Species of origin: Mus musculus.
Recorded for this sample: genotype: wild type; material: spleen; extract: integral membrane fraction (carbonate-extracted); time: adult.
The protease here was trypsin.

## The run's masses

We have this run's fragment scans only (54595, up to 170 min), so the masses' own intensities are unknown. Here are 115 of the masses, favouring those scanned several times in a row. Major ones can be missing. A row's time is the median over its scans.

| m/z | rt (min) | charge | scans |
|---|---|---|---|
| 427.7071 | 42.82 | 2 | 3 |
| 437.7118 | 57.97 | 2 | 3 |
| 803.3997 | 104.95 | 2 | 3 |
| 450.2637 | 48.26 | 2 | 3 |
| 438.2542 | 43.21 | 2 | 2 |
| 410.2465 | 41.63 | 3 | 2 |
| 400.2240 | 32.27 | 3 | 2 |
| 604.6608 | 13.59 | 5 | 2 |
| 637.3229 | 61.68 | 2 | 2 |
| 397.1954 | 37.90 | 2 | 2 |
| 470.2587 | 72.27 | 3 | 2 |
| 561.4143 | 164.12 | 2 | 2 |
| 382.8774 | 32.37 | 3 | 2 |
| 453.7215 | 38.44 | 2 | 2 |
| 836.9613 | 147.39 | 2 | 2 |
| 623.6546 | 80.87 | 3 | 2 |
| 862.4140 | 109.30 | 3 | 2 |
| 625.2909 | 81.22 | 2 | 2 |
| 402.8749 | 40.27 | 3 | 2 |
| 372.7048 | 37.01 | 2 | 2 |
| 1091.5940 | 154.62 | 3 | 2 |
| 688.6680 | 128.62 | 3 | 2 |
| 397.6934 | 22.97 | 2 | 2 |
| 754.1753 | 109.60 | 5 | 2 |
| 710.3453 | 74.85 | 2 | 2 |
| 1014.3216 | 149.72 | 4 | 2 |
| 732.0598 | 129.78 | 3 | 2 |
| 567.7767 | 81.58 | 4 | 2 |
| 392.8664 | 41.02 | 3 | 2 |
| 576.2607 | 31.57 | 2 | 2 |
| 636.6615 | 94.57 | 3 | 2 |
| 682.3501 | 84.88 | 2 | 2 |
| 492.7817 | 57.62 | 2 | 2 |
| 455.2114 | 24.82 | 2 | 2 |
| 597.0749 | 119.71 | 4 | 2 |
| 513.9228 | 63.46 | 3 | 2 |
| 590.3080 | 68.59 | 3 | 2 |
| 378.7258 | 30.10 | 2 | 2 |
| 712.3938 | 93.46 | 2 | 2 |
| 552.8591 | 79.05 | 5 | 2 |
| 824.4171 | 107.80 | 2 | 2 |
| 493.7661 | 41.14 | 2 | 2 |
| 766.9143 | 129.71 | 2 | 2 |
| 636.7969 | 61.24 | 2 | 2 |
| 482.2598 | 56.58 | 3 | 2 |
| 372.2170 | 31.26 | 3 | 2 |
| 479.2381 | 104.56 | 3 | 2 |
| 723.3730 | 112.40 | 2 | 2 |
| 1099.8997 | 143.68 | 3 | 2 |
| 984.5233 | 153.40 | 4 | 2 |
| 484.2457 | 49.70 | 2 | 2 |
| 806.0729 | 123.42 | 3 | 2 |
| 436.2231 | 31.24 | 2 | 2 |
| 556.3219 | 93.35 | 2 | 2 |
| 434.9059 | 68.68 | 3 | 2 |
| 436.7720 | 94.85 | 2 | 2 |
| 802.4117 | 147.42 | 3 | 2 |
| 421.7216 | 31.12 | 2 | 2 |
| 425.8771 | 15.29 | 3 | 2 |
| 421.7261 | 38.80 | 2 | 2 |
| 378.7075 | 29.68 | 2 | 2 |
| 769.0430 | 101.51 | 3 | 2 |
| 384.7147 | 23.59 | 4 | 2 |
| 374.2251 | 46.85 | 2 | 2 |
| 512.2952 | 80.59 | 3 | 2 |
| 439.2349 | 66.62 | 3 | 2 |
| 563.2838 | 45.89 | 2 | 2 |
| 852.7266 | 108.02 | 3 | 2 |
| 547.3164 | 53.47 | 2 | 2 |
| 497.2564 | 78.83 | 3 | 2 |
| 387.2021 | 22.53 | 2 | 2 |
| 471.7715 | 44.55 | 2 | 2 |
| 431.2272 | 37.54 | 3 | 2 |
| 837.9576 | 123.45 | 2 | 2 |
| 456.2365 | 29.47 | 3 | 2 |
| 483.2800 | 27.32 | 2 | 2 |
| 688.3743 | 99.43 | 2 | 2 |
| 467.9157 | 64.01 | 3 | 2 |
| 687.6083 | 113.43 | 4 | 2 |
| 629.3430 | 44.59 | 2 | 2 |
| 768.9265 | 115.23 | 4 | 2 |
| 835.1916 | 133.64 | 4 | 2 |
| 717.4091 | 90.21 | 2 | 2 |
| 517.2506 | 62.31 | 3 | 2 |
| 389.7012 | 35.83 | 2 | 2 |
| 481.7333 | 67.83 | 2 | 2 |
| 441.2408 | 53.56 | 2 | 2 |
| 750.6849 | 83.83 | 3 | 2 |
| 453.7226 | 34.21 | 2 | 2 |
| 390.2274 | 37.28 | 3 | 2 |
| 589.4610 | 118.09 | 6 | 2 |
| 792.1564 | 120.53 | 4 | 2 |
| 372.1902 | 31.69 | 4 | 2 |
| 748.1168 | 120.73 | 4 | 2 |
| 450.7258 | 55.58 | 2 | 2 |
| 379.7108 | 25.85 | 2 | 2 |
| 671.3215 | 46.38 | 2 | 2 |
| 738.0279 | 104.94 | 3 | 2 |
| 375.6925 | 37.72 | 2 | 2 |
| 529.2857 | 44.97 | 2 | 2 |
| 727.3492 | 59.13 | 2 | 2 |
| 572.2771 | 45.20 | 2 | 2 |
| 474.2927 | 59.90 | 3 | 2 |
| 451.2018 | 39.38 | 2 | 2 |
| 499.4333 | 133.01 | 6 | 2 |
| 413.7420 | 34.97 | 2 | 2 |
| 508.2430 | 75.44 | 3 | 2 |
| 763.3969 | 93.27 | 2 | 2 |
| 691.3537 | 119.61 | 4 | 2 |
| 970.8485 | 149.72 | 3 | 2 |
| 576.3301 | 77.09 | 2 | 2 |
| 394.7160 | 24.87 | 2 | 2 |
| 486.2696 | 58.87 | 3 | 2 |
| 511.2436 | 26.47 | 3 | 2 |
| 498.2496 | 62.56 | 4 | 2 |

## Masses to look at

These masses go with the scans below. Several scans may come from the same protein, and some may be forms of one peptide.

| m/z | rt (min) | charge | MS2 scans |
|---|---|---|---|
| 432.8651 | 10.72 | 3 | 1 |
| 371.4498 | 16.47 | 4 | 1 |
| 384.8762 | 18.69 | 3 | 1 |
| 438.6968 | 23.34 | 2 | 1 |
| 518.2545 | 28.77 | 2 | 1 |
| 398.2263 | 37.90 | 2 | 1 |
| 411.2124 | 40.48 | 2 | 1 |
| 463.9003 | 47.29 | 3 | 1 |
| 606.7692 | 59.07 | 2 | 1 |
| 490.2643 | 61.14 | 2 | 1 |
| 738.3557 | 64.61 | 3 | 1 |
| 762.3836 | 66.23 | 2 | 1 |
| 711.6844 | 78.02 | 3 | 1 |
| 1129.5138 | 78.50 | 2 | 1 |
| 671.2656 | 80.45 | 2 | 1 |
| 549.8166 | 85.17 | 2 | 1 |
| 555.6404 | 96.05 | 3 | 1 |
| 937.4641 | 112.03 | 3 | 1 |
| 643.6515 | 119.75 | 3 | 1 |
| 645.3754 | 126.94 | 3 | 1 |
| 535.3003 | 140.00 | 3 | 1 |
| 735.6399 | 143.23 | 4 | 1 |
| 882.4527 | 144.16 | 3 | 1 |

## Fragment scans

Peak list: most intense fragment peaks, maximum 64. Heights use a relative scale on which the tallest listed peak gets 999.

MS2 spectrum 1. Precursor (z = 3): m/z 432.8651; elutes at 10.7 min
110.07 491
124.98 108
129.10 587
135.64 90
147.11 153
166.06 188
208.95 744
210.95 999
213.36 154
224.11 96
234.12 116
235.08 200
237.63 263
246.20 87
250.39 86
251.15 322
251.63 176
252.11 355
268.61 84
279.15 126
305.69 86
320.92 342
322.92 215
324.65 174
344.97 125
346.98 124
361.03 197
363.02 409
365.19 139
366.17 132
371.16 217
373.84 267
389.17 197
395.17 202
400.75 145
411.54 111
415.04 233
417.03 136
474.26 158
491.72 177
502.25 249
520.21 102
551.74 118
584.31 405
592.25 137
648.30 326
Putative peptide: IHNHM[+15.9949]PEM[+15.9949]QK
Confidence in the match: 99%
Lower-ranked matches: none in contention
Peak identities:
- 110.07: H immonium
- 129.10: y1-H2O
- 147.11: y1
- 251.15: b2
- 251.63: b4 2+
- 324.65: y5 2+
- 365.19: b3
- 389.17: y6-H2O 2+
- 395.17: y9 3+
- 474.26: a4
- 502.25: b4
- 584.31: y5-CH4SO
- 592.25: y9 2+
- 648.30: y5

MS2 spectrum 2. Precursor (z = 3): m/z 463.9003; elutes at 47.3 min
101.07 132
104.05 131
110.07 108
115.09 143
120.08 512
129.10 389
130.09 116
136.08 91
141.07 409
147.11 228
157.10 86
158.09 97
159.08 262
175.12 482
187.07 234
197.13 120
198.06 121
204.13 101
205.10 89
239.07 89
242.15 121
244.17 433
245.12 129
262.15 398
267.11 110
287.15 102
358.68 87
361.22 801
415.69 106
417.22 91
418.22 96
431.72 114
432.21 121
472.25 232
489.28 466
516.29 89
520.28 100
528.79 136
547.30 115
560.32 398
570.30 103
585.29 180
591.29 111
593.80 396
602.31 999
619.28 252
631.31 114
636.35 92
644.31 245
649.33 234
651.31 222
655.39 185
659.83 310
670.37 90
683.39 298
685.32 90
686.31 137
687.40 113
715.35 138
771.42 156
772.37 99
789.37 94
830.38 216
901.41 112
Putative peptide: ADFREPNAQVSR
Confidence in the match: 99%
Lower-ranked matches: none in contention
Peak identities:
- 101.07: Q immonium
- 120.08: F immonium
- 158.09: y1-NH3
- 159.08: a2
- 175.12: y1
- 187.07: b2
- 245.12: y2-NH3
- 262.15: y2
- 358.68: b6 2+
- 361.22: y3
- 415.69: b7 2+
- 472.25: y4-NH3
- 489.28: y4
- 560.32: y5
- 591.29: a5
- 593.80: y10-NH3 2+
- 602.31: y10 2+
- 619.28: b5
- 651.31: y11-NH3 2+
- 659.83: y11 2+
- 771.42: y7
- 830.38: b7
- 901.41: b8

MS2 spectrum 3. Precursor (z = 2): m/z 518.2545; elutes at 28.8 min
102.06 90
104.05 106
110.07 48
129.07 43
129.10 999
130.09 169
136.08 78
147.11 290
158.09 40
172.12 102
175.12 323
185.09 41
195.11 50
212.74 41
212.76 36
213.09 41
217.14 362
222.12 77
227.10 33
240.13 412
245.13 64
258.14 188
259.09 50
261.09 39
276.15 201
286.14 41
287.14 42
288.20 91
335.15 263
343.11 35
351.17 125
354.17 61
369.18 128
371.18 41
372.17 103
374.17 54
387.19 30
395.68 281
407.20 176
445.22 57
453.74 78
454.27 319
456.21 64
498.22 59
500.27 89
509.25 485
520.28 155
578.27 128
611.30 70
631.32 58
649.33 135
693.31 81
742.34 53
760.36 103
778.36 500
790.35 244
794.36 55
Putative peptide: EKEELMEK
Confidence in the match: 90%
Lower-ranked matches: none in contention
Peak identities:
- 102.06: a1
- 104.05: M immonium
- 129.10: y1-H2O
- 130.09: y1-NH3
- 147.11: y1
- 217.14: int LM-CO
- 240.13: b2-H2O
- 245.13: int LM
- 258.14: b2
- 259.09: int EE
- 261.09: int ME
- 276.15: y2
- 369.18: b3-H2O
- 372.17: b6-NH3 2+
- 374.17: int ELM
- 387.19: b3
- 407.20: y3
- 445.22: y7-NH3 2+
- 453.74: y7 2+
- 498.22: b4-H2O
- 509.25: p-H2O 2+
- 520.28: y4
- 611.30: b5-H2O
- 631.32: y5-H2O
- 649.33: y5
- 742.34: b6-H2O
- 760.36: b6
- 778.36: y6

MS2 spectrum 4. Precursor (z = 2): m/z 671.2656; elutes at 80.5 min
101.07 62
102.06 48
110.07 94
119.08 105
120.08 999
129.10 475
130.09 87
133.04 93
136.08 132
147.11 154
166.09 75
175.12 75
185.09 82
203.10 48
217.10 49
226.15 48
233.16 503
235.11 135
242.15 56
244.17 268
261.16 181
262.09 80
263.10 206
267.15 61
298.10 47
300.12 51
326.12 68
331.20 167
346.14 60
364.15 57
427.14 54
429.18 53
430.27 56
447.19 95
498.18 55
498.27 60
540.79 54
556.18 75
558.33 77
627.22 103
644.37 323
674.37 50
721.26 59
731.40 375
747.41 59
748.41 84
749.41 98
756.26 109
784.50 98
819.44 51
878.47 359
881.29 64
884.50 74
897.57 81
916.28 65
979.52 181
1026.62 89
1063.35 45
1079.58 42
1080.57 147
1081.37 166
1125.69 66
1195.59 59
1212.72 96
Putative peptide: LFAEC[+57.0215]HEEC[+57.0215]F
Confidence in the match: 70%
Lower-ranked matches: something else (prob. 30%)
Peak identities:
- 102.06: E immonium
- 110.07: H immonium
- 120.08: F immonium
- 133.04: C(cam) immonium
- 166.09: y1
- 233.16: a2
- 261.16: b2
- 326.12: y2
- 427.14: int EC[+57.0215]H
- 498.18: int AEC[+57.0215]H
- 556.18: int EC[+57.0215]HE
- 721.26: y5
- 881.29: y6
- 1063.35: y8-H2O
- 1081.37: y8

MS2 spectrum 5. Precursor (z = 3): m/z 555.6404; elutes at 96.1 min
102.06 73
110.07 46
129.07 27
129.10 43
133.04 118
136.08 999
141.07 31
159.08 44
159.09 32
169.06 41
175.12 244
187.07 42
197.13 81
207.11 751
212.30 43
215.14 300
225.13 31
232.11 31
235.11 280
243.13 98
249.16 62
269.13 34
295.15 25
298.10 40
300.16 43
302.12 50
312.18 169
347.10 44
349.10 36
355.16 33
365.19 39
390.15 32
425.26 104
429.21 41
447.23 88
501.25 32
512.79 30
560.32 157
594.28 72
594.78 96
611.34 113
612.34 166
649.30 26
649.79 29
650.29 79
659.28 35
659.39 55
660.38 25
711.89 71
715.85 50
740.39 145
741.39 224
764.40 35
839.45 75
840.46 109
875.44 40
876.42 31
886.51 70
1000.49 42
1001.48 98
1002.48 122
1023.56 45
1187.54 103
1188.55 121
Putative peptide: ELGTQLHNLVLNSAR
Confidence in the match: 99%
Lower-ranked matches: none in contention
Peak identities:
- 102.06: a1
- 110.07: H immonium
- 175.12: y1
- 215.14: a2
- 225.13: b2-H2O
- 243.13: b2
- 300.16: b3
- 365.19: int LHN
- 447.23: y4
- 560.32: y5
- 711.89: y13 2+
- 875.44: b8-H2O
- 876.42: b8-NH3
- 886.51: y8
- 1023.56: y9
Likely also present: AYLEGEC[+57.0215]VEWLHR (3+), giving b2 235.11, y2 312.18, y3 425.26, y4 611.34, y5 740.39, y6 839.45

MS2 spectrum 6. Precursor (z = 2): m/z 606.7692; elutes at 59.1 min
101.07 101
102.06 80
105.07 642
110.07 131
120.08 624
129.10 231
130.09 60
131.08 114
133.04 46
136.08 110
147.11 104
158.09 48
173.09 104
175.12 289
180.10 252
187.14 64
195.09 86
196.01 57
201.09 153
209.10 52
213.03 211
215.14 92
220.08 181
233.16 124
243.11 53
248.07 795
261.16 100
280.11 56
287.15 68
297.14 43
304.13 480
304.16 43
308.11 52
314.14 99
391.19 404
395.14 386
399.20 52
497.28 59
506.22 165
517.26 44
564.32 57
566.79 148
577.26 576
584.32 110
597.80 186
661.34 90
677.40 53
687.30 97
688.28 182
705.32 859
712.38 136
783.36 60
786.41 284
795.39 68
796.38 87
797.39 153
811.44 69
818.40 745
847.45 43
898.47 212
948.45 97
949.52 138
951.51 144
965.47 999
Putative peptide: SC[+57.0215]FLQADSER
Confidence in the match: 99%
Lower-ranked matches: none in contention
Peak identities:
- 101.07: Q immonium
- 102.06: E immonium
- 120.08: F immonium
- 133.04: C(cam) immonium
- 158.09: y1-NH3
- 175.12: y1
- 220.08: a2
- 233.16: int FL-CO
- 248.07: b2
- 261.16: int FL
- 280.11: int C[+57.0215]F-CO
- 304.16: y2
- 308.11: int C[+57.0215]F
- 391.19: y3
- 395.14: b3
- 506.22: y4
- 577.26: y5
- 687.30: y6-H2O
- 688.28: y6-NH3
- 705.32: y6
- 818.40: y7
- 948.45: y8-NH3
- 965.47: y8

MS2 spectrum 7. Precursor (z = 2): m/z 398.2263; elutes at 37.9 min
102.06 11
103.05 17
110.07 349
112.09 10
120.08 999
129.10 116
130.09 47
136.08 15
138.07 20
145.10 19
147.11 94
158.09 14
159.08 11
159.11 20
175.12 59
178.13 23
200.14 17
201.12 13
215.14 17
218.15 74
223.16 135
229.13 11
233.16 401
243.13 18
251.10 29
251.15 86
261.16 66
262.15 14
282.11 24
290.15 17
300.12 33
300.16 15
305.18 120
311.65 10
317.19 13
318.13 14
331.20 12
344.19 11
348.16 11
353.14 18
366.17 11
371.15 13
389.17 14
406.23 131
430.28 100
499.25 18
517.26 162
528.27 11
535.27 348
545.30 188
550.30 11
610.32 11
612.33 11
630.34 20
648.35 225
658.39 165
Putative peptide: HLDLAAR
Confidence in the match: 99%
Lower-ranked matches: none in contention
Peak identities:
- 110.07: H immonium
- 112.09: R-NH3 immonium
- 158.09: y1-NH3
- 175.12: y1
- 223.16: a2
- 229.13: y2-NH3
- 251.15: b2
- 317.19: y3
- 348.16: b3-H2O
- 366.17: b3
- 430.28: y4
- 528.27: y5-NH3
- 545.30: y5
- 550.30: b5
- 658.39: y6

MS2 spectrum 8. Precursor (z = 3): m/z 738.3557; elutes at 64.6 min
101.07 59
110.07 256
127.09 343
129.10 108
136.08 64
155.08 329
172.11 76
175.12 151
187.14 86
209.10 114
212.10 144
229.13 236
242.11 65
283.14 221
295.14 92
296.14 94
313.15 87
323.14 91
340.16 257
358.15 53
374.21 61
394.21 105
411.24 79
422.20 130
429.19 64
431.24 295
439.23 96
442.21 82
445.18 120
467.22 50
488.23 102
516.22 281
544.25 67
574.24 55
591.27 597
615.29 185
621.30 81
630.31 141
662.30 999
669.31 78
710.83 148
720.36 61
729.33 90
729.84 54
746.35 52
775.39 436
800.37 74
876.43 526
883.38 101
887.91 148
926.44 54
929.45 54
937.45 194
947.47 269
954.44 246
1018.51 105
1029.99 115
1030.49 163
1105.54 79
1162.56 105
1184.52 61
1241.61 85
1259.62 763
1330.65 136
Putative peptide: GPGQVSGYHAPGSAATLAC[+57.0215]GGAAR
Confidence in the match: 99%
Lower-ranked matches: none in contention
Peak identities:
- 101.07: Q immonium
- 110.07: H immonium
- 127.09: a2
- 136.08: Y immonium
- 155.08: b2
- 175.12: y1
- 209.10: int HA
- 212.10: b3
- 229.13: y2-NH3
- 242.11: int PGS
- 283.14: int PGQ
- 296.14: y6 2+
- 313.15: int APGS
- 323.14: b4-NH3
- 340.16: b4
- 358.15: int GYH
- 374.21: y4
- 411.24: a5
- 422.20: b5-NH3
- 429.19: int GYHA
- 431.24: y5
- 439.23: b5
- 442.21: b9 2+
- 445.18: int SGYH
- 574.24: y6-NH3
- 591.27: y6
- 621.30: y14-H2O 2+
- 630.31: y14 2+
- 662.30: y7
- 669.31: b15 2+
- 710.83: b16-H2O 2+
- 746.35: b8
- 775.39: y8
- 876.43: y9
- 887.91: y19 2+
- 926.44: a10
- 929.45: y10-H2O
- 937.45: y20 2+
- 947.47: y10
- 954.44: b10
- 1018.51: y11
- 1029.99: y22 2+
- 1030.49: y22 2+ iso1
- 1105.54: y12
- 1162.56: y13
- 1241.61: y14-H2O
- 1259.62: y14
- 1330.65: y15

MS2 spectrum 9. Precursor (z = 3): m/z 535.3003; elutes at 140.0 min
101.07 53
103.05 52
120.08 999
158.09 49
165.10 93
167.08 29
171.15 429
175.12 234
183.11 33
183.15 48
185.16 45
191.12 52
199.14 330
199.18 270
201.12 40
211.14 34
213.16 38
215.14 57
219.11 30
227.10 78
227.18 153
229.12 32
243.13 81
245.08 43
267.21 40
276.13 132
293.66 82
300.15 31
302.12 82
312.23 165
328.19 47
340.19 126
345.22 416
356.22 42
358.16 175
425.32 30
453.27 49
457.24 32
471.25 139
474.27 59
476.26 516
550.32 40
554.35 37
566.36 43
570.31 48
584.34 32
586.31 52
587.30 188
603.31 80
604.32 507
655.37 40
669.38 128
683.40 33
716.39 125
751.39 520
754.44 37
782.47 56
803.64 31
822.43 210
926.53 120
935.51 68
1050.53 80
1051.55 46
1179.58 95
Putative peptide: VVLLEDLAFQMGLR
Confidence in the match: 99%
Lower-ranked matches: none in contention
Peak identities:
- 101.07: Q immonium
- 120.08: F immonium
- 158.09: y1-NH3
- 171.15: a2
- 175.12: y1
- 185.16: int VL-CO
- 191.12: int AF-CO
- 199.14: b2
- 199.18: int LL-CO
- 201.12: int DL-CO
- 213.16: int VL
- 215.14: int LE-CO
- 219.11: int AF
- 227.18: int LL
- 229.12: int DL
- 243.13: int LE
- 245.08: int ED
- 276.13: int FQ
- 300.15: int DLA
- 312.23: b3
- 328.19: y3-NH3
- 345.22: y3
- 356.22: int LLE
- 358.16: int LED
- 425.32: b4
- 471.25: int LLED
- 476.26: y4
- 554.35: b5
- 587.30: y5-NH3
- 604.32: y5
- 669.38: b6
- 751.39: y6
- 782.47: b7
- 822.43: y7
- 935.51: y8
- 1050.53: y9
- 1179.58: y10

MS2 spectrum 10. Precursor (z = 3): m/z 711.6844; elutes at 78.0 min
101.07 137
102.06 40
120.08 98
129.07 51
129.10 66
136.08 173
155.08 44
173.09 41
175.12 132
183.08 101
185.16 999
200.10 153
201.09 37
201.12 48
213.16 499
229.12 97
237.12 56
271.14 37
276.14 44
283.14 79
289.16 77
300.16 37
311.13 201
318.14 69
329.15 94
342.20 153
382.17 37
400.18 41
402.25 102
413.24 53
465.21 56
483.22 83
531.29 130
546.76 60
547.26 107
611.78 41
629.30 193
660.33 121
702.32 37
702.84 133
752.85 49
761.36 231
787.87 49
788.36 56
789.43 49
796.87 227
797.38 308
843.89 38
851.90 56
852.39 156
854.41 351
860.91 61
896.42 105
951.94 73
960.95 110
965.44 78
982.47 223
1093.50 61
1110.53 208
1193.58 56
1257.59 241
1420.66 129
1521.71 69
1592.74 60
Putative peptide: LVEAQATYFQQGHEELNR
Confidence in the match: 99%
Lower-ranked matches: none in contention
Peak identities:
- 101.07: Q immonium
- 102.06: E immonium
- 120.08: F immonium
- 136.08: Y immonium
- 155.08: int AT-H2O
- 173.09: int AT
- 175.12: y1
- 183.08: int EA-H2O
- 185.16: a2
- 200.10: int AQ
- 201.09: int EA
- 201.12: int VE-CO
- 213.16: b2
- 229.12: int VE
- 271.14: int AQA
- 276.14: int FQ
- 289.16: y2
- 300.16: int VEA
- 311.13: int EAQ-H2O
- 329.15: int EAQ
- 342.20: b3
- 400.18: int EAQA
- 402.25: y3
- 413.24: b4
- 483.22: y8-NH3 2+
- 531.29: y4
- 546.76: y9-H2O 2+
- 547.26: y9-NH3 2+
- 629.30: y10 2+
- 660.33: y5
- 702.32: y11-NH3 2+
- 752.85: y12-NH3 2+
- 761.36: y12 2+
- 787.87: y13-H2O 2+
- 788.36: y13-NH3 2+
- 796.87: y13 2+
- 797.38: y13 2+ iso1
- 851.90: y14-H2O 2+
- 852.39: y14-NH3 2+
- 854.41: y7
- 860.91: y14 2+
- 896.42: y15 2+
- 951.94: y16-H2O 2+
- 960.95: y16 2+
- 965.44: y8-NH3
- 982.47: y8
- 1093.50: y9-NH3
- 1110.53: y9
- 1257.59: y10
- 1420.66: y11
- 1521.71: y12
- 1592.74: y13

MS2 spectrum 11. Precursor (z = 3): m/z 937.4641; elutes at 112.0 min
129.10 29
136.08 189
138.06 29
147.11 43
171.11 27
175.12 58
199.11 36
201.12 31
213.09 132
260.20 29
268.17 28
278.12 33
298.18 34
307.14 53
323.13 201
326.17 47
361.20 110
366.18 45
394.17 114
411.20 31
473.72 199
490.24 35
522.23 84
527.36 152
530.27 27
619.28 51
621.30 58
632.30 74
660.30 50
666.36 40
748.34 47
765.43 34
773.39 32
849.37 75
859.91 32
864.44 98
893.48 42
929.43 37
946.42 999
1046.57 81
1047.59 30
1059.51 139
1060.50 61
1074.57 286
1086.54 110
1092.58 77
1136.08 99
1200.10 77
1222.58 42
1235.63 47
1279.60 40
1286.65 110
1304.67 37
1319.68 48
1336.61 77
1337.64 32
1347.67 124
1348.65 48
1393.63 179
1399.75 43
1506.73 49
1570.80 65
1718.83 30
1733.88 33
Putative peptide: EPNAQVSRPIPDIGGGYIPTEEEWR
Confidence in the match: 99%
Lower-ranked matches: none in contention
Peak identities:
- 136.08: Y immonium
- 171.11: int IG
- 175.12: y1
- 199.11: a2
- 213.09: int PD
- 278.12: int GGY
- 323.13: b3-H2O
- 326.17: int IPD
- 361.20: y2
- 394.17: b4-H2O
- 411.20: int PNAQ
- 473.72: y7 2+
- 490.24: y3
- 522.23: b5-H2O
- 530.27: y8 2+
- 619.28: y4
- 621.30: b6-H2O
- 660.30: y11-NH3 2+
- 748.34: y5
- 849.37: y6
- 859.91: y15 2+
- 864.44: b8-H2O
- 946.42: y7
- 1059.51: y8
- 1074.57: b10-H2O
- 1086.54: y19 2+
- 1092.58: b10
- 1136.08: y20 2+
- 1200.10: y21 2+
- 1222.58: y9
- 1235.63: y22 2+
- 1279.60: y10
- 1286.65: b12-H2O
- 1304.67: b12
- 1336.61: y11
- 1393.63: y12
- 1399.75: b13-H2O
- 1506.73: y13
- 1570.80: b16-H2O
- 1718.83: y15
- 1733.88: b17-H2O

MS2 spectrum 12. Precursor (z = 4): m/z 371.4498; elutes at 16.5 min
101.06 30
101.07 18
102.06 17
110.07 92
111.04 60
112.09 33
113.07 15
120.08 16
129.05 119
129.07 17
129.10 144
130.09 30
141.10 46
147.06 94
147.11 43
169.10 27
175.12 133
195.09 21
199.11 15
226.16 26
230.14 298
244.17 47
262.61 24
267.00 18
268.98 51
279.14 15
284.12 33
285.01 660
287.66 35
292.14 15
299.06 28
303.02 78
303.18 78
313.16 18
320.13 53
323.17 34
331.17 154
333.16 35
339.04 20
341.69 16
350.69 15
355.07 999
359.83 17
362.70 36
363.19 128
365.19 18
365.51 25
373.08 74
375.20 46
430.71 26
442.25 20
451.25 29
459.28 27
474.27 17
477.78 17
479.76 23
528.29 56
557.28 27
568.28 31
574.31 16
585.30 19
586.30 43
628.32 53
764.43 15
Putative peptide: RSSPPGHYTQKPK
Confidence in the match: 90%
Lower-ranked matches: none in contention
Peak identities:
- 101.07: Q immonium
- 110.07: H immonium
- 112.09: R-NH3 immonium
- 129.10: y1-H2O
- 130.09: y1-NH3
- 147.11: y1
- 226.16: y2-H2O
- 244.17: y2
- 303.18: a3
- 313.16: b3-H2O
- 331.17: b3
- 451.25: y7 2+
- 479.76: y8 2+
- 528.29: y9 2+
- 764.43: y6

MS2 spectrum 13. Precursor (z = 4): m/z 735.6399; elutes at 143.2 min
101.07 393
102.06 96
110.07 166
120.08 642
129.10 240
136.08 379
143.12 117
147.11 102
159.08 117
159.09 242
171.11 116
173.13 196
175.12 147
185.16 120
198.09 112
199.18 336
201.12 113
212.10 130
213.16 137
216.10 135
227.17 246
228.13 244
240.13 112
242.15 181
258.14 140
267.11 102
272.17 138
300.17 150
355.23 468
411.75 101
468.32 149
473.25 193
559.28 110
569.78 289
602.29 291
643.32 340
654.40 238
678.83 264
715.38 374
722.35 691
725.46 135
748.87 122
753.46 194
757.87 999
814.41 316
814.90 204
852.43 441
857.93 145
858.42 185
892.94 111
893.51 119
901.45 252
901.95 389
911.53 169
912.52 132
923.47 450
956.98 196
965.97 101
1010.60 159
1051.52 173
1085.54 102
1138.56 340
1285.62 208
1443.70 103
Putative peptide: LLQLWVSAVQSSIASAFSQAHLENSPR
Confidence in the match: 99%
Lower-ranked matches: none in contention
Peak identities:
- 101.07: Q immonium
- 102.06: E immonium
- 110.07: H immonium
- 120.08: F immonium
- 143.12: int AV-CO
- 159.08: int SA
- 159.09: W immonium
- 171.11: int AV
- 173.13: int SI-CO
- 175.12: y1
- 198.09: int QS-H2O
- 199.18: a2
- 201.12: int SI
- 216.10: int QS
- 227.17: b2
- 228.13: int VQ
- 240.13: int VSA-H2O
- 242.15: int LQ
- 258.14: int VSA
- 272.17: y2
- 300.17: int LW
- 355.23: b3
- 468.32: b4
- 473.25: y4
- 569.78: y10 2+
- 602.29: y5
- 643.32: y11 2+
- 654.40: b5
- 678.83: y12 2+
- 715.38: y6
- 722.35: y13 2+
- 748.87: y14-H2O 2+
- 753.46: b6
- 757.87: y14 2+
- 814.41: y15 2+
- 852.43: y7
- 857.93: y16 2+
- 892.94: y17-NH3 2+
- 901.45: y17 2+
- 901.95: y17 2+ iso1
- 911.53: b8
- 923.47: y8
- 1010.60: b9
- 1051.52: y9
- 1085.54: y21-NH3 2+
- 1138.56: y10
- 1285.62: y11
- 1443.70: y13

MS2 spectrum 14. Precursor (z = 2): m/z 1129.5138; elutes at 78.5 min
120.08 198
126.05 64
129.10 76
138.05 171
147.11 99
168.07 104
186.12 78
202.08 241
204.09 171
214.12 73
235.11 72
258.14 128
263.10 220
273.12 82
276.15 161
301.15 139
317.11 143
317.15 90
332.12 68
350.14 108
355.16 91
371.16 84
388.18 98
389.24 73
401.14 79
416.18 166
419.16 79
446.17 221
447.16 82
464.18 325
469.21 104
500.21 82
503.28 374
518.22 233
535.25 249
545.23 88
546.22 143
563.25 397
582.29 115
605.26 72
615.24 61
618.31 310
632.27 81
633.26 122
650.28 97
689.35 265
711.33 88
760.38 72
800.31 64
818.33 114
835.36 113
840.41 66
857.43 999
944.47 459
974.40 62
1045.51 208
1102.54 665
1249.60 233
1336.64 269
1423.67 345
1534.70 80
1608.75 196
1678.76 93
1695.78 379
Putative peptide: FDSNVSGQSSFGTSPAADNIEK
Confidence in the match: 99%
Lower-ranked matches: none in contention
Peak identities:
- 120.08: F immonium
- 129.10: y1-H2O
- 147.11: y1
- 186.12: int NV-CO
- 202.08: int SN
- 214.12: int NV
- 235.11: a2
- 258.14: y2-H2O
- 263.10: b2
- 273.12: int SGQ
- 276.15: y2
- 301.15: int SNV
- 317.11: int DSN
- 332.12: b3-H2O
- 350.14: b3
- 355.16: int PAAD
- 388.18: int SNVS
- 389.24: y3
- 416.18: int DSNV
- 446.17: b4-H2O
- 464.18: b4
- 469.21: int PAADN
- 503.28: y4
- 535.25: a5
- 545.23: b5-H2O
- 546.22: b5-NH3
- 563.25: b5
- 618.31: y5
- 632.27: b6-H2O
- 633.26: b6-NH3
- 650.28: b6
- 689.35: y6
- 760.38: y7
- 818.33: b8-NH3
- 835.36: b8
- 840.41: y8-NH3
- 857.43: y8
- 944.47: y9
- 1045.51: y10
- 1102.54: y11
- 1249.60: y12
- 1336.64: y13
- 1423.67: y14
- 1534.70: y15-NH3
- 1608.75: y16
- 1678.76: y17-NH3
- 1695.78: y17

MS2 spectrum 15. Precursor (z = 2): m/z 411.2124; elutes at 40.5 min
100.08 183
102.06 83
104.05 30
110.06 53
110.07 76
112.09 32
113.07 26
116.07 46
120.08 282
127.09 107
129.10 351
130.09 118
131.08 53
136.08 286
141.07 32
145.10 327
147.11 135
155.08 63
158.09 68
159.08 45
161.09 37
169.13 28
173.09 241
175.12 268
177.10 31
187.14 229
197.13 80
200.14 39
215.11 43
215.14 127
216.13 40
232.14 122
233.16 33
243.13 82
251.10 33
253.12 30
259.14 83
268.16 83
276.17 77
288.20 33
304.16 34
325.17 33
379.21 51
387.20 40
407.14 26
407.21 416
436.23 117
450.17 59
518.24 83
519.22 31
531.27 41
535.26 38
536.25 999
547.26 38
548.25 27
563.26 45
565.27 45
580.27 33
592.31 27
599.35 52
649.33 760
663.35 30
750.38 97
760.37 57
Putative peptide: ATIEMTR
Confidence in the match: 99%
Lower-ranked matches: none in contention
Peak identities:
- 102.06: E immonium
- 104.05: M immonium
- 112.09: R-NH3 immonium
- 145.10: a2
- 155.08: b2-H2O
- 158.09: y1-NH3
- 173.09: b2
- 175.12: y1
- 187.14: int TI-CO
- 197.13: int TI-H2O
- 215.14: int TI
- 243.13: int IE
- 259.14: y2-NH3
- 268.16: b3-H2O
- 276.17: y2
- 325.17: y5 2+
- 407.21: y3
- 518.24: y4-H2O
- 519.22: y4-NH3
- 536.25: y4
- 649.33: y5
- 750.38: y6
Likely also present: SKGNYDEGFGR (3+), giving b2 216.13, y2 232.14, y3 379.21, b4 387.20, y4 436.23, y5 565.27

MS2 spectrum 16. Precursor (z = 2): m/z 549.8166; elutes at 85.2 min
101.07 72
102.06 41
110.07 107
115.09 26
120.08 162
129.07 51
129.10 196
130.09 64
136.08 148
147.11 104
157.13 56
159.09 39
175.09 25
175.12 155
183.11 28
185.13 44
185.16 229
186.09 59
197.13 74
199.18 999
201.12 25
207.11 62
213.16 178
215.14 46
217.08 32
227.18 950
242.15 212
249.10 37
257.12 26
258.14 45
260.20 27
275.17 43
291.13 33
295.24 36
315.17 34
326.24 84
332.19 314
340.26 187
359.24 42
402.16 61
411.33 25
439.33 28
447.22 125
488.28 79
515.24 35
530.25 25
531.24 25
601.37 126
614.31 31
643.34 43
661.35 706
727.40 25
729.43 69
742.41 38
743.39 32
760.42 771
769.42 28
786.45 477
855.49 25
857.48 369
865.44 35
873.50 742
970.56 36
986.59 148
Putative peptide: GALAGQLEALR
Confidence in the match: 99%
Lower-ranked matches: none in contention
Peak identities:
- 101.07: a2
- 102.06: E immonium
- 129.07: b2
- 175.12: y1
- 242.15: b3
- 359.24: y3
- 488.28: y4
- 601.37: y5
- 729.43: y6
- 769.42: y7-NH3
- 786.45: y7
- 857.48: y8
- 970.56: y9
Likely also present: ILIVITDGQK (2+), giving y1 147.11, b2 227.18, y2 275.17, y3 332.19, b3 340.26, b4 439.33, y4 447.22, y6 661.35, y7 760.42, y8 873.50, y9 986.59

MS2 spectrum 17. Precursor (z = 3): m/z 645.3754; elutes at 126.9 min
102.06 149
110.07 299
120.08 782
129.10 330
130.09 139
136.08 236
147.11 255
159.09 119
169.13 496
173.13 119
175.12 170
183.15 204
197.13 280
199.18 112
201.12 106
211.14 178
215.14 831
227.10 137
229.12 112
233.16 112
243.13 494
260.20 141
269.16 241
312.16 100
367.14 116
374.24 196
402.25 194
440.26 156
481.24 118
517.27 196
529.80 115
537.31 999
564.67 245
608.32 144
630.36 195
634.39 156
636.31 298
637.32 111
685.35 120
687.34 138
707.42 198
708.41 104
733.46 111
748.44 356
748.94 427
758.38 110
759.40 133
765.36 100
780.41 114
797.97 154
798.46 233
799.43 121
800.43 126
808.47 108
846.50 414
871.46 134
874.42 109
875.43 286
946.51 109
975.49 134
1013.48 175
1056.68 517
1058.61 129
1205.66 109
Putative peptide: IEPVSNTHPLLVFINLK
Confidence in the match: 99%
Lower-ranked matches: none in contention
Peak identities:
- 102.06: E immonium
- 110.07: H immonium
- 120.08: F immonium
- 129.10: y1-H2O
- 130.09: y1-NH3
- 147.11: y1
- 215.14: a2
- 243.13: b2
- 260.20: y2
- 374.24: y3
- 564.67: y15 3+
- 634.39: y5
- 636.31: int PVSNTH
- 733.46: y6
- 748.44: y13 2+
- 748.94: y13 2+ iso1
- 797.97: y14 2+
- 846.50: y15 2+
- 975.49: b9
- 1056.68: y9

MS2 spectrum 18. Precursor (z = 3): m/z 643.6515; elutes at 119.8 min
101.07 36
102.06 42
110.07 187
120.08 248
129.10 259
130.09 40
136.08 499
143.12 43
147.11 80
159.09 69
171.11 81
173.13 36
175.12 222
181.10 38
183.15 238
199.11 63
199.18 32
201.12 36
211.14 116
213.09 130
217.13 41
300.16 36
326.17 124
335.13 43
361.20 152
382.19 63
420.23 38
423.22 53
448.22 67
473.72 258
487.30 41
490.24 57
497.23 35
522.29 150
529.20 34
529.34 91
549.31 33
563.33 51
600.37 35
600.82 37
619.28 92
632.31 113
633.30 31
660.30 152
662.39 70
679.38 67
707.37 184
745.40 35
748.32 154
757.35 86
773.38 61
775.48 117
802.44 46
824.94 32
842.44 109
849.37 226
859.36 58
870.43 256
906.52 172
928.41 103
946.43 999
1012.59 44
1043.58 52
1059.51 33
Relative to scan 11, the neutral mass is about 881.44 Da lighter. Recurring here: that scan's y2, y3, y4, y5, y6, y7, y7 2+ and y8. Moved by the same mass: that scan's b10 to 211.14 (b2 here), b12 to 423.22 (b4 here).
Putative peptide: PIPDIGGGYIPTEEEWR
Confidence in the match: 99%
Lower-ranked matches: none in contention
Peak identities:
- 102.06: E immonium
- 136.08: Y immonium
- 143.12: int IG-CO
- 159.09: W immonium
- 171.11: int IG
- 175.12: y1
- 181.10: int PT-H2O
- 183.15: a2
- 199.11: int PT
- 211.14: b2
- 213.09: int PD
- 326.17: int IPD
- 335.13: int GGGY
- 361.20: y2
- 423.22: b4
- 473.72: y7 2+
- 490.24: y3
- 497.23: int PDIGGG
- 619.28: y4
- 660.30: y11-NH3 2+
- 679.38: a8
- 707.37: b8
- 748.32: y5
- 842.44: a9
- 849.37: y6
- 870.43: b9
- 928.41: y7-H2O
- 946.43: y7
- 1059.51: y8

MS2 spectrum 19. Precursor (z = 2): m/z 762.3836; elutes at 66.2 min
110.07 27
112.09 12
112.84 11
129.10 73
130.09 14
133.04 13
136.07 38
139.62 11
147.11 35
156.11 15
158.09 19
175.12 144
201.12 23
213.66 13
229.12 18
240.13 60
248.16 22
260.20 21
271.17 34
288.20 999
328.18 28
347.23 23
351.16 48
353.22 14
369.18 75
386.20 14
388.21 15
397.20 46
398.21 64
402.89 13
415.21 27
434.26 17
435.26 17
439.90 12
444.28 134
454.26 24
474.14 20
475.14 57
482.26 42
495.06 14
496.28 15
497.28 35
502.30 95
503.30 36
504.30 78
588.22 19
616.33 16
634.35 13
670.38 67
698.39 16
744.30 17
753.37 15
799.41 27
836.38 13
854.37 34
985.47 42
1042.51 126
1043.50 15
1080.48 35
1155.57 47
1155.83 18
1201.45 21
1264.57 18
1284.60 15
Putative peptide: [-17.0265]-QKELGGEEPEPSLK
Confidence in the match: 99%
Lower-ranked matches: none in contention
Peak identities:
- 129.10: y1-H2O
- 130.09: y1-NH3
- 147.11: y1
- 240.13: b2
- 260.20: y2
- 347.23: y3
- 351.16: b3-H2O
- 369.18: b3
- 444.28: y4
- 454.26: a4
- 482.26: b4
- 670.38: y6
- 753.37: p-H2O 2+
- 799.41: y7
- 836.38: b8-H2O
- 854.37: b8
- 985.47: y9
- 1042.51: y10
- 1080.48: b10
- 1264.57: b12

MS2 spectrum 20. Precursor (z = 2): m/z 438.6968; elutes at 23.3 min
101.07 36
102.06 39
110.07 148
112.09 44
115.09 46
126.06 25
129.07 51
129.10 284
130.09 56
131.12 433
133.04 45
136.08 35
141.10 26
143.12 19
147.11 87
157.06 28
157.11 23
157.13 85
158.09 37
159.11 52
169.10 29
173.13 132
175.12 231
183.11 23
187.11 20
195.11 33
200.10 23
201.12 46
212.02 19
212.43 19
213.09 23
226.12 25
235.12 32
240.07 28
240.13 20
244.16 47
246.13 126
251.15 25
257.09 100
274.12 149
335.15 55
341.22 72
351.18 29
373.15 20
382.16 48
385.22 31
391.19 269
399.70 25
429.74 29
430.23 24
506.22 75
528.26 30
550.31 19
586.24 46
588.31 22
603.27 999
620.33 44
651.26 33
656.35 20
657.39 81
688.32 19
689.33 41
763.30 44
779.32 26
Putative peptide: LC[+57.0215]PDSER
Confidence in the match: 99%
Lower-ranked matches: none in contention
Peak identities:
- 102.06: E immonium
- 112.09: R-NH3 immonium
- 133.04: C(cam) immonium
- 157.11: y1-H2O
- 158.09: y1-NH3
- 175.12: y1
- 213.09: int PD
- 246.13: a2
- 274.12: b2
- 373.15: y6-H2O 2+
- 382.16: y6 2+
- 391.19: y3
- 506.22: y4
- 586.24: y5-NH3
- 603.27: y5
- 763.30: y6

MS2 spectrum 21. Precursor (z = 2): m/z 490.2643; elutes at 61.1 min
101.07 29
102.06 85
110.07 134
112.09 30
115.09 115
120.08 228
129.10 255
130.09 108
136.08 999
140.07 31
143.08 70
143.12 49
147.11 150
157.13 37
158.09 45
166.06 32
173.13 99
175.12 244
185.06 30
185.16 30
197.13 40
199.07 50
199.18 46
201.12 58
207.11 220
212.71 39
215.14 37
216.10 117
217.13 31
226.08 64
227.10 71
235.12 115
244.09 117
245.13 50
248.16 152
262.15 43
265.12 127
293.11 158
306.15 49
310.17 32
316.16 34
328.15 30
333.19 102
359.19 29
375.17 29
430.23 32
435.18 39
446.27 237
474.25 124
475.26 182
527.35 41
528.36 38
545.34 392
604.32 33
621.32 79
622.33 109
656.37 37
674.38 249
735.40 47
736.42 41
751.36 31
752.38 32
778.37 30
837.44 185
Putative peptide: AAYEVLASR
Confidence in the match: 99%
Lower-ranked matches: none in contention
Peak identities:
- 102.06: E immonium
- 112.09: R-NH3 immonium
- 115.09: a2
- 136.08: Y immonium
- 143.08: b2
- 158.09: y1-NH3
- 175.12: y1
- 245.13: y2-NH3
- 262.15: y2
- 265.12: int YE-CO
- 293.11: int YE
- 306.15: b3
- 316.16: y3-NH3
- 333.19: y3
- 435.18: b4
- 446.27: y4
- 545.34: y5
- 656.37: y6-H2O
- 674.38: y6
- 837.44: y7

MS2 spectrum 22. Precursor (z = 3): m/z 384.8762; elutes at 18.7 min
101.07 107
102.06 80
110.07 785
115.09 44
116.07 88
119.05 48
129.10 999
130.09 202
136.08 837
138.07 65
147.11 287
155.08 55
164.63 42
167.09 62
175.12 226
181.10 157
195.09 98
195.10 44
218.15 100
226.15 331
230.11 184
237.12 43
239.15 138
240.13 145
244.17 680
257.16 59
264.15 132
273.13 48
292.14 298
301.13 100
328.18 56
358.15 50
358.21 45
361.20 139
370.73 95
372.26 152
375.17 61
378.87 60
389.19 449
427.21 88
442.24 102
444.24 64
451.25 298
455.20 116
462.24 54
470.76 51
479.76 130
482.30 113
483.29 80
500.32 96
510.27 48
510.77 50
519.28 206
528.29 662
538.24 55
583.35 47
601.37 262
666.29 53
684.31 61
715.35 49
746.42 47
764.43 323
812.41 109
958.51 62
Relative to scan 12, the neutral mass is about 330.16 Da lighter. Shared peaks include scan 12's y1, y2, y6, y7 2+, y8 2+ and y9 2+.
Putative peptide: PPGHYTQKPK
Confidence in the match: 99%
Lower-ranked matches: none in contention
Peak identities:
- 101.07: Q immonium
- 110.07: H immonium
- 129.10: y1-H2O
- 130.09: y1-NH3
- 136.08: Y immonium
- 147.11: y1
- 155.08: int PG
- 195.10: b4 2+
- 226.15: y2-H2O
- 230.11: int TQ
- 244.17: y2
- 257.16: int QK
- 273.13: int HY-CO
- 292.14: int PGH
- 301.13: int HY
- 358.15: int GHY
- 358.21: int TQK
- 361.20: a4
- 372.26: y3
- 378.87: p-H2O 3+
- 389.19: b4
- 442.24: y7-H2O 2+
- 451.25: y7 2+
- 455.20: int PGHY
- 470.76: y8-H2O 2+
- 479.76: y8 2+
- 483.29: y4-NH3
- 500.32: y4
- 519.28: y9-H2O 2+
- 528.29: y9 2+
- 583.35: y5-H2O
- 601.37: y5
- 684.31: int PGHYTQ
- 746.42: y6-H2O
- 764.43: y6
- 958.51: y8

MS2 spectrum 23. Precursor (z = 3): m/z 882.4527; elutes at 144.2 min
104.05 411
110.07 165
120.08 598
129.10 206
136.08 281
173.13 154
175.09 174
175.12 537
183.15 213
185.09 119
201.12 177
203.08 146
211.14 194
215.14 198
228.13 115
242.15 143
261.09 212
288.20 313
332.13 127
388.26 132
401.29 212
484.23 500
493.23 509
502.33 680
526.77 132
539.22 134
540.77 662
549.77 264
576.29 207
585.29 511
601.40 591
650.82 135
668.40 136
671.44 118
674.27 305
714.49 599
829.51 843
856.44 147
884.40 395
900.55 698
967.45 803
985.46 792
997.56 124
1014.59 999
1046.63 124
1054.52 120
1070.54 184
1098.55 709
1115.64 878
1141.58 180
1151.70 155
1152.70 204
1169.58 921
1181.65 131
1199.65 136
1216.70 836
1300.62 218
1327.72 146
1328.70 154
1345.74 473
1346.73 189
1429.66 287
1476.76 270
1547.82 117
Putative peptide: DTEGRDPLTIAMETTNADIVTLLR
Confidence in the match: 99%
Lower-ranked matches: none in contention
Peak identities:
- 104.05: M immonium
- 173.13: int VT-CO
- 175.09: int AM-CO
- 175.12: y1
- 183.15: int PL-CO
- 201.12: int VT
- 203.08: int AM
- 211.14: int PL
- 215.14: int LT
- 261.09: int ME
- 288.20: y2
- 332.13: int AME
- 401.29: y3
- 484.23: b9-H2O 2+
- 493.23: b9 2+
- 502.33: y4
- 540.77: b10-H2O 2+
- 549.77: b10 2+
- 576.29: b11-H2O 2+
- 585.29: b11 2+
- 601.40: y5
- 650.82: b12 2+
- 674.27: b6
- 714.49: y6
- 829.51: y7
- 884.40: b8
- 900.55: y8
- 967.45: b9-H2O
- 985.46: b9
- 997.56: y9-NH3
- 1014.59: y9
- 1070.54: a10
- 1098.55: b10
- 1115.64: y10
- 1141.58: a11
- 1169.58: b11
- 1216.70: y11
- 1300.62: b12
- 1327.72: y12-H2O
- 1328.70: y12-NH3
- 1345.74: y12
- 1429.66: b13
- 1476.76: y13
- 1547.82: y14

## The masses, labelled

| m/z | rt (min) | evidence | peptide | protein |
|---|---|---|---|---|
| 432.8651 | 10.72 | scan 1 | IHNHM[+15.9949]PEM[+15.9949]QK | Oxa1l |
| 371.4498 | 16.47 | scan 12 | RSSPPGHYTQKPK | Ociad1 |
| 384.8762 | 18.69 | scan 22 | PPGHYTQKPK | Ociad1 |
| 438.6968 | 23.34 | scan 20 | LC[+57.0215]PDSER | Acap1 |
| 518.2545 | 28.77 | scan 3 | EKEELMEK | Msn |
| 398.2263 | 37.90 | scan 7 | HLDLAAR | Oxa1l |
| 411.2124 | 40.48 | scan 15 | ATIEMTR | Oxa1l |
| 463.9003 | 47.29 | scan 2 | ADFREPNAQVSR | Ociad1 |
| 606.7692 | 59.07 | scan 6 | SC[+57.0215]FLQADSER | Acap1 |
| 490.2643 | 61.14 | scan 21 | AAYEVLASR | Tpcn2 |
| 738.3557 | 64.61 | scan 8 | GPGQVSGYHAPGSAATLAC[+57.0215]GGAAR | Acap1 |
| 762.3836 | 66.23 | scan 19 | [-17.0265]-QKELGGEEPEPSLK | Acap1 |
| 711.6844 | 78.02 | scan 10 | LVEAQATYFQQGHEELNR | Acap1 |
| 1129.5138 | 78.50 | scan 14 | FDSNVSGQSSFGTSPAADNIEK | Ociad1 |
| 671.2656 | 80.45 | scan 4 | LFAEC[+57.0215]HEEC[+57.0215]F (uncertain) | Ociad1, if the peptide is right |
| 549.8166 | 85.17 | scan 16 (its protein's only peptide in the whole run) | GALAGQLEALR | Exoc3l2 (rests on one peptide) |
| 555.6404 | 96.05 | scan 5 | ELGTQLHNLVLNSAR | Acap1 |
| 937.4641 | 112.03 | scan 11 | EPNAQVSRPIPDIGGGYIPTEEEWR | Ociad1 |
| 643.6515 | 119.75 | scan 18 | PIPDIGGGYIPTEEEWR | Ociad1 |
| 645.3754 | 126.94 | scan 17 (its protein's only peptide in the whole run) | IEPVSNTHPLLVFINLK | Dgka (rests on one peptide) |
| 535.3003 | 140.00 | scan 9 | VVLLEDLAFQMGLR | Ddrgk1 |
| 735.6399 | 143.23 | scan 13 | LLQLWVSAVQSSIASAFSQAHLENSPR | Acap1 |
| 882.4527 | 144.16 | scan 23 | DTEGRDPLTIAMETTNADIVTLLR | Acap1 |

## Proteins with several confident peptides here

- Scans 1, 7 and 15: 3 peptides of Mitochondrial inner membrane protein OXA1L (Oxa1l, Q8BGA9). These scans cover residues 164-173, 193-199 and 383-389 of its 433 residues.
- Scans 2, 11, 12, 14, 18 and 22: 6 peptides of OCIA domain-containing protein 1 (Ociad1, Q9CRD0). These scans cover residues 5-33 and 121-155 of its 247 residues. Scan 4 may belong here too.
- Scans 5, 6, 8, 10, 13, 19, 20 and 23: 8 peptides of Arf-GAP with coiled-coil, ANK repeat and PH domain-containing protein 1 (Acap1, Q8K2H4). These scans cover residues 195-212, 219-233, 247-260, 319-325, 337-397 and 670-693 of its 740 residues.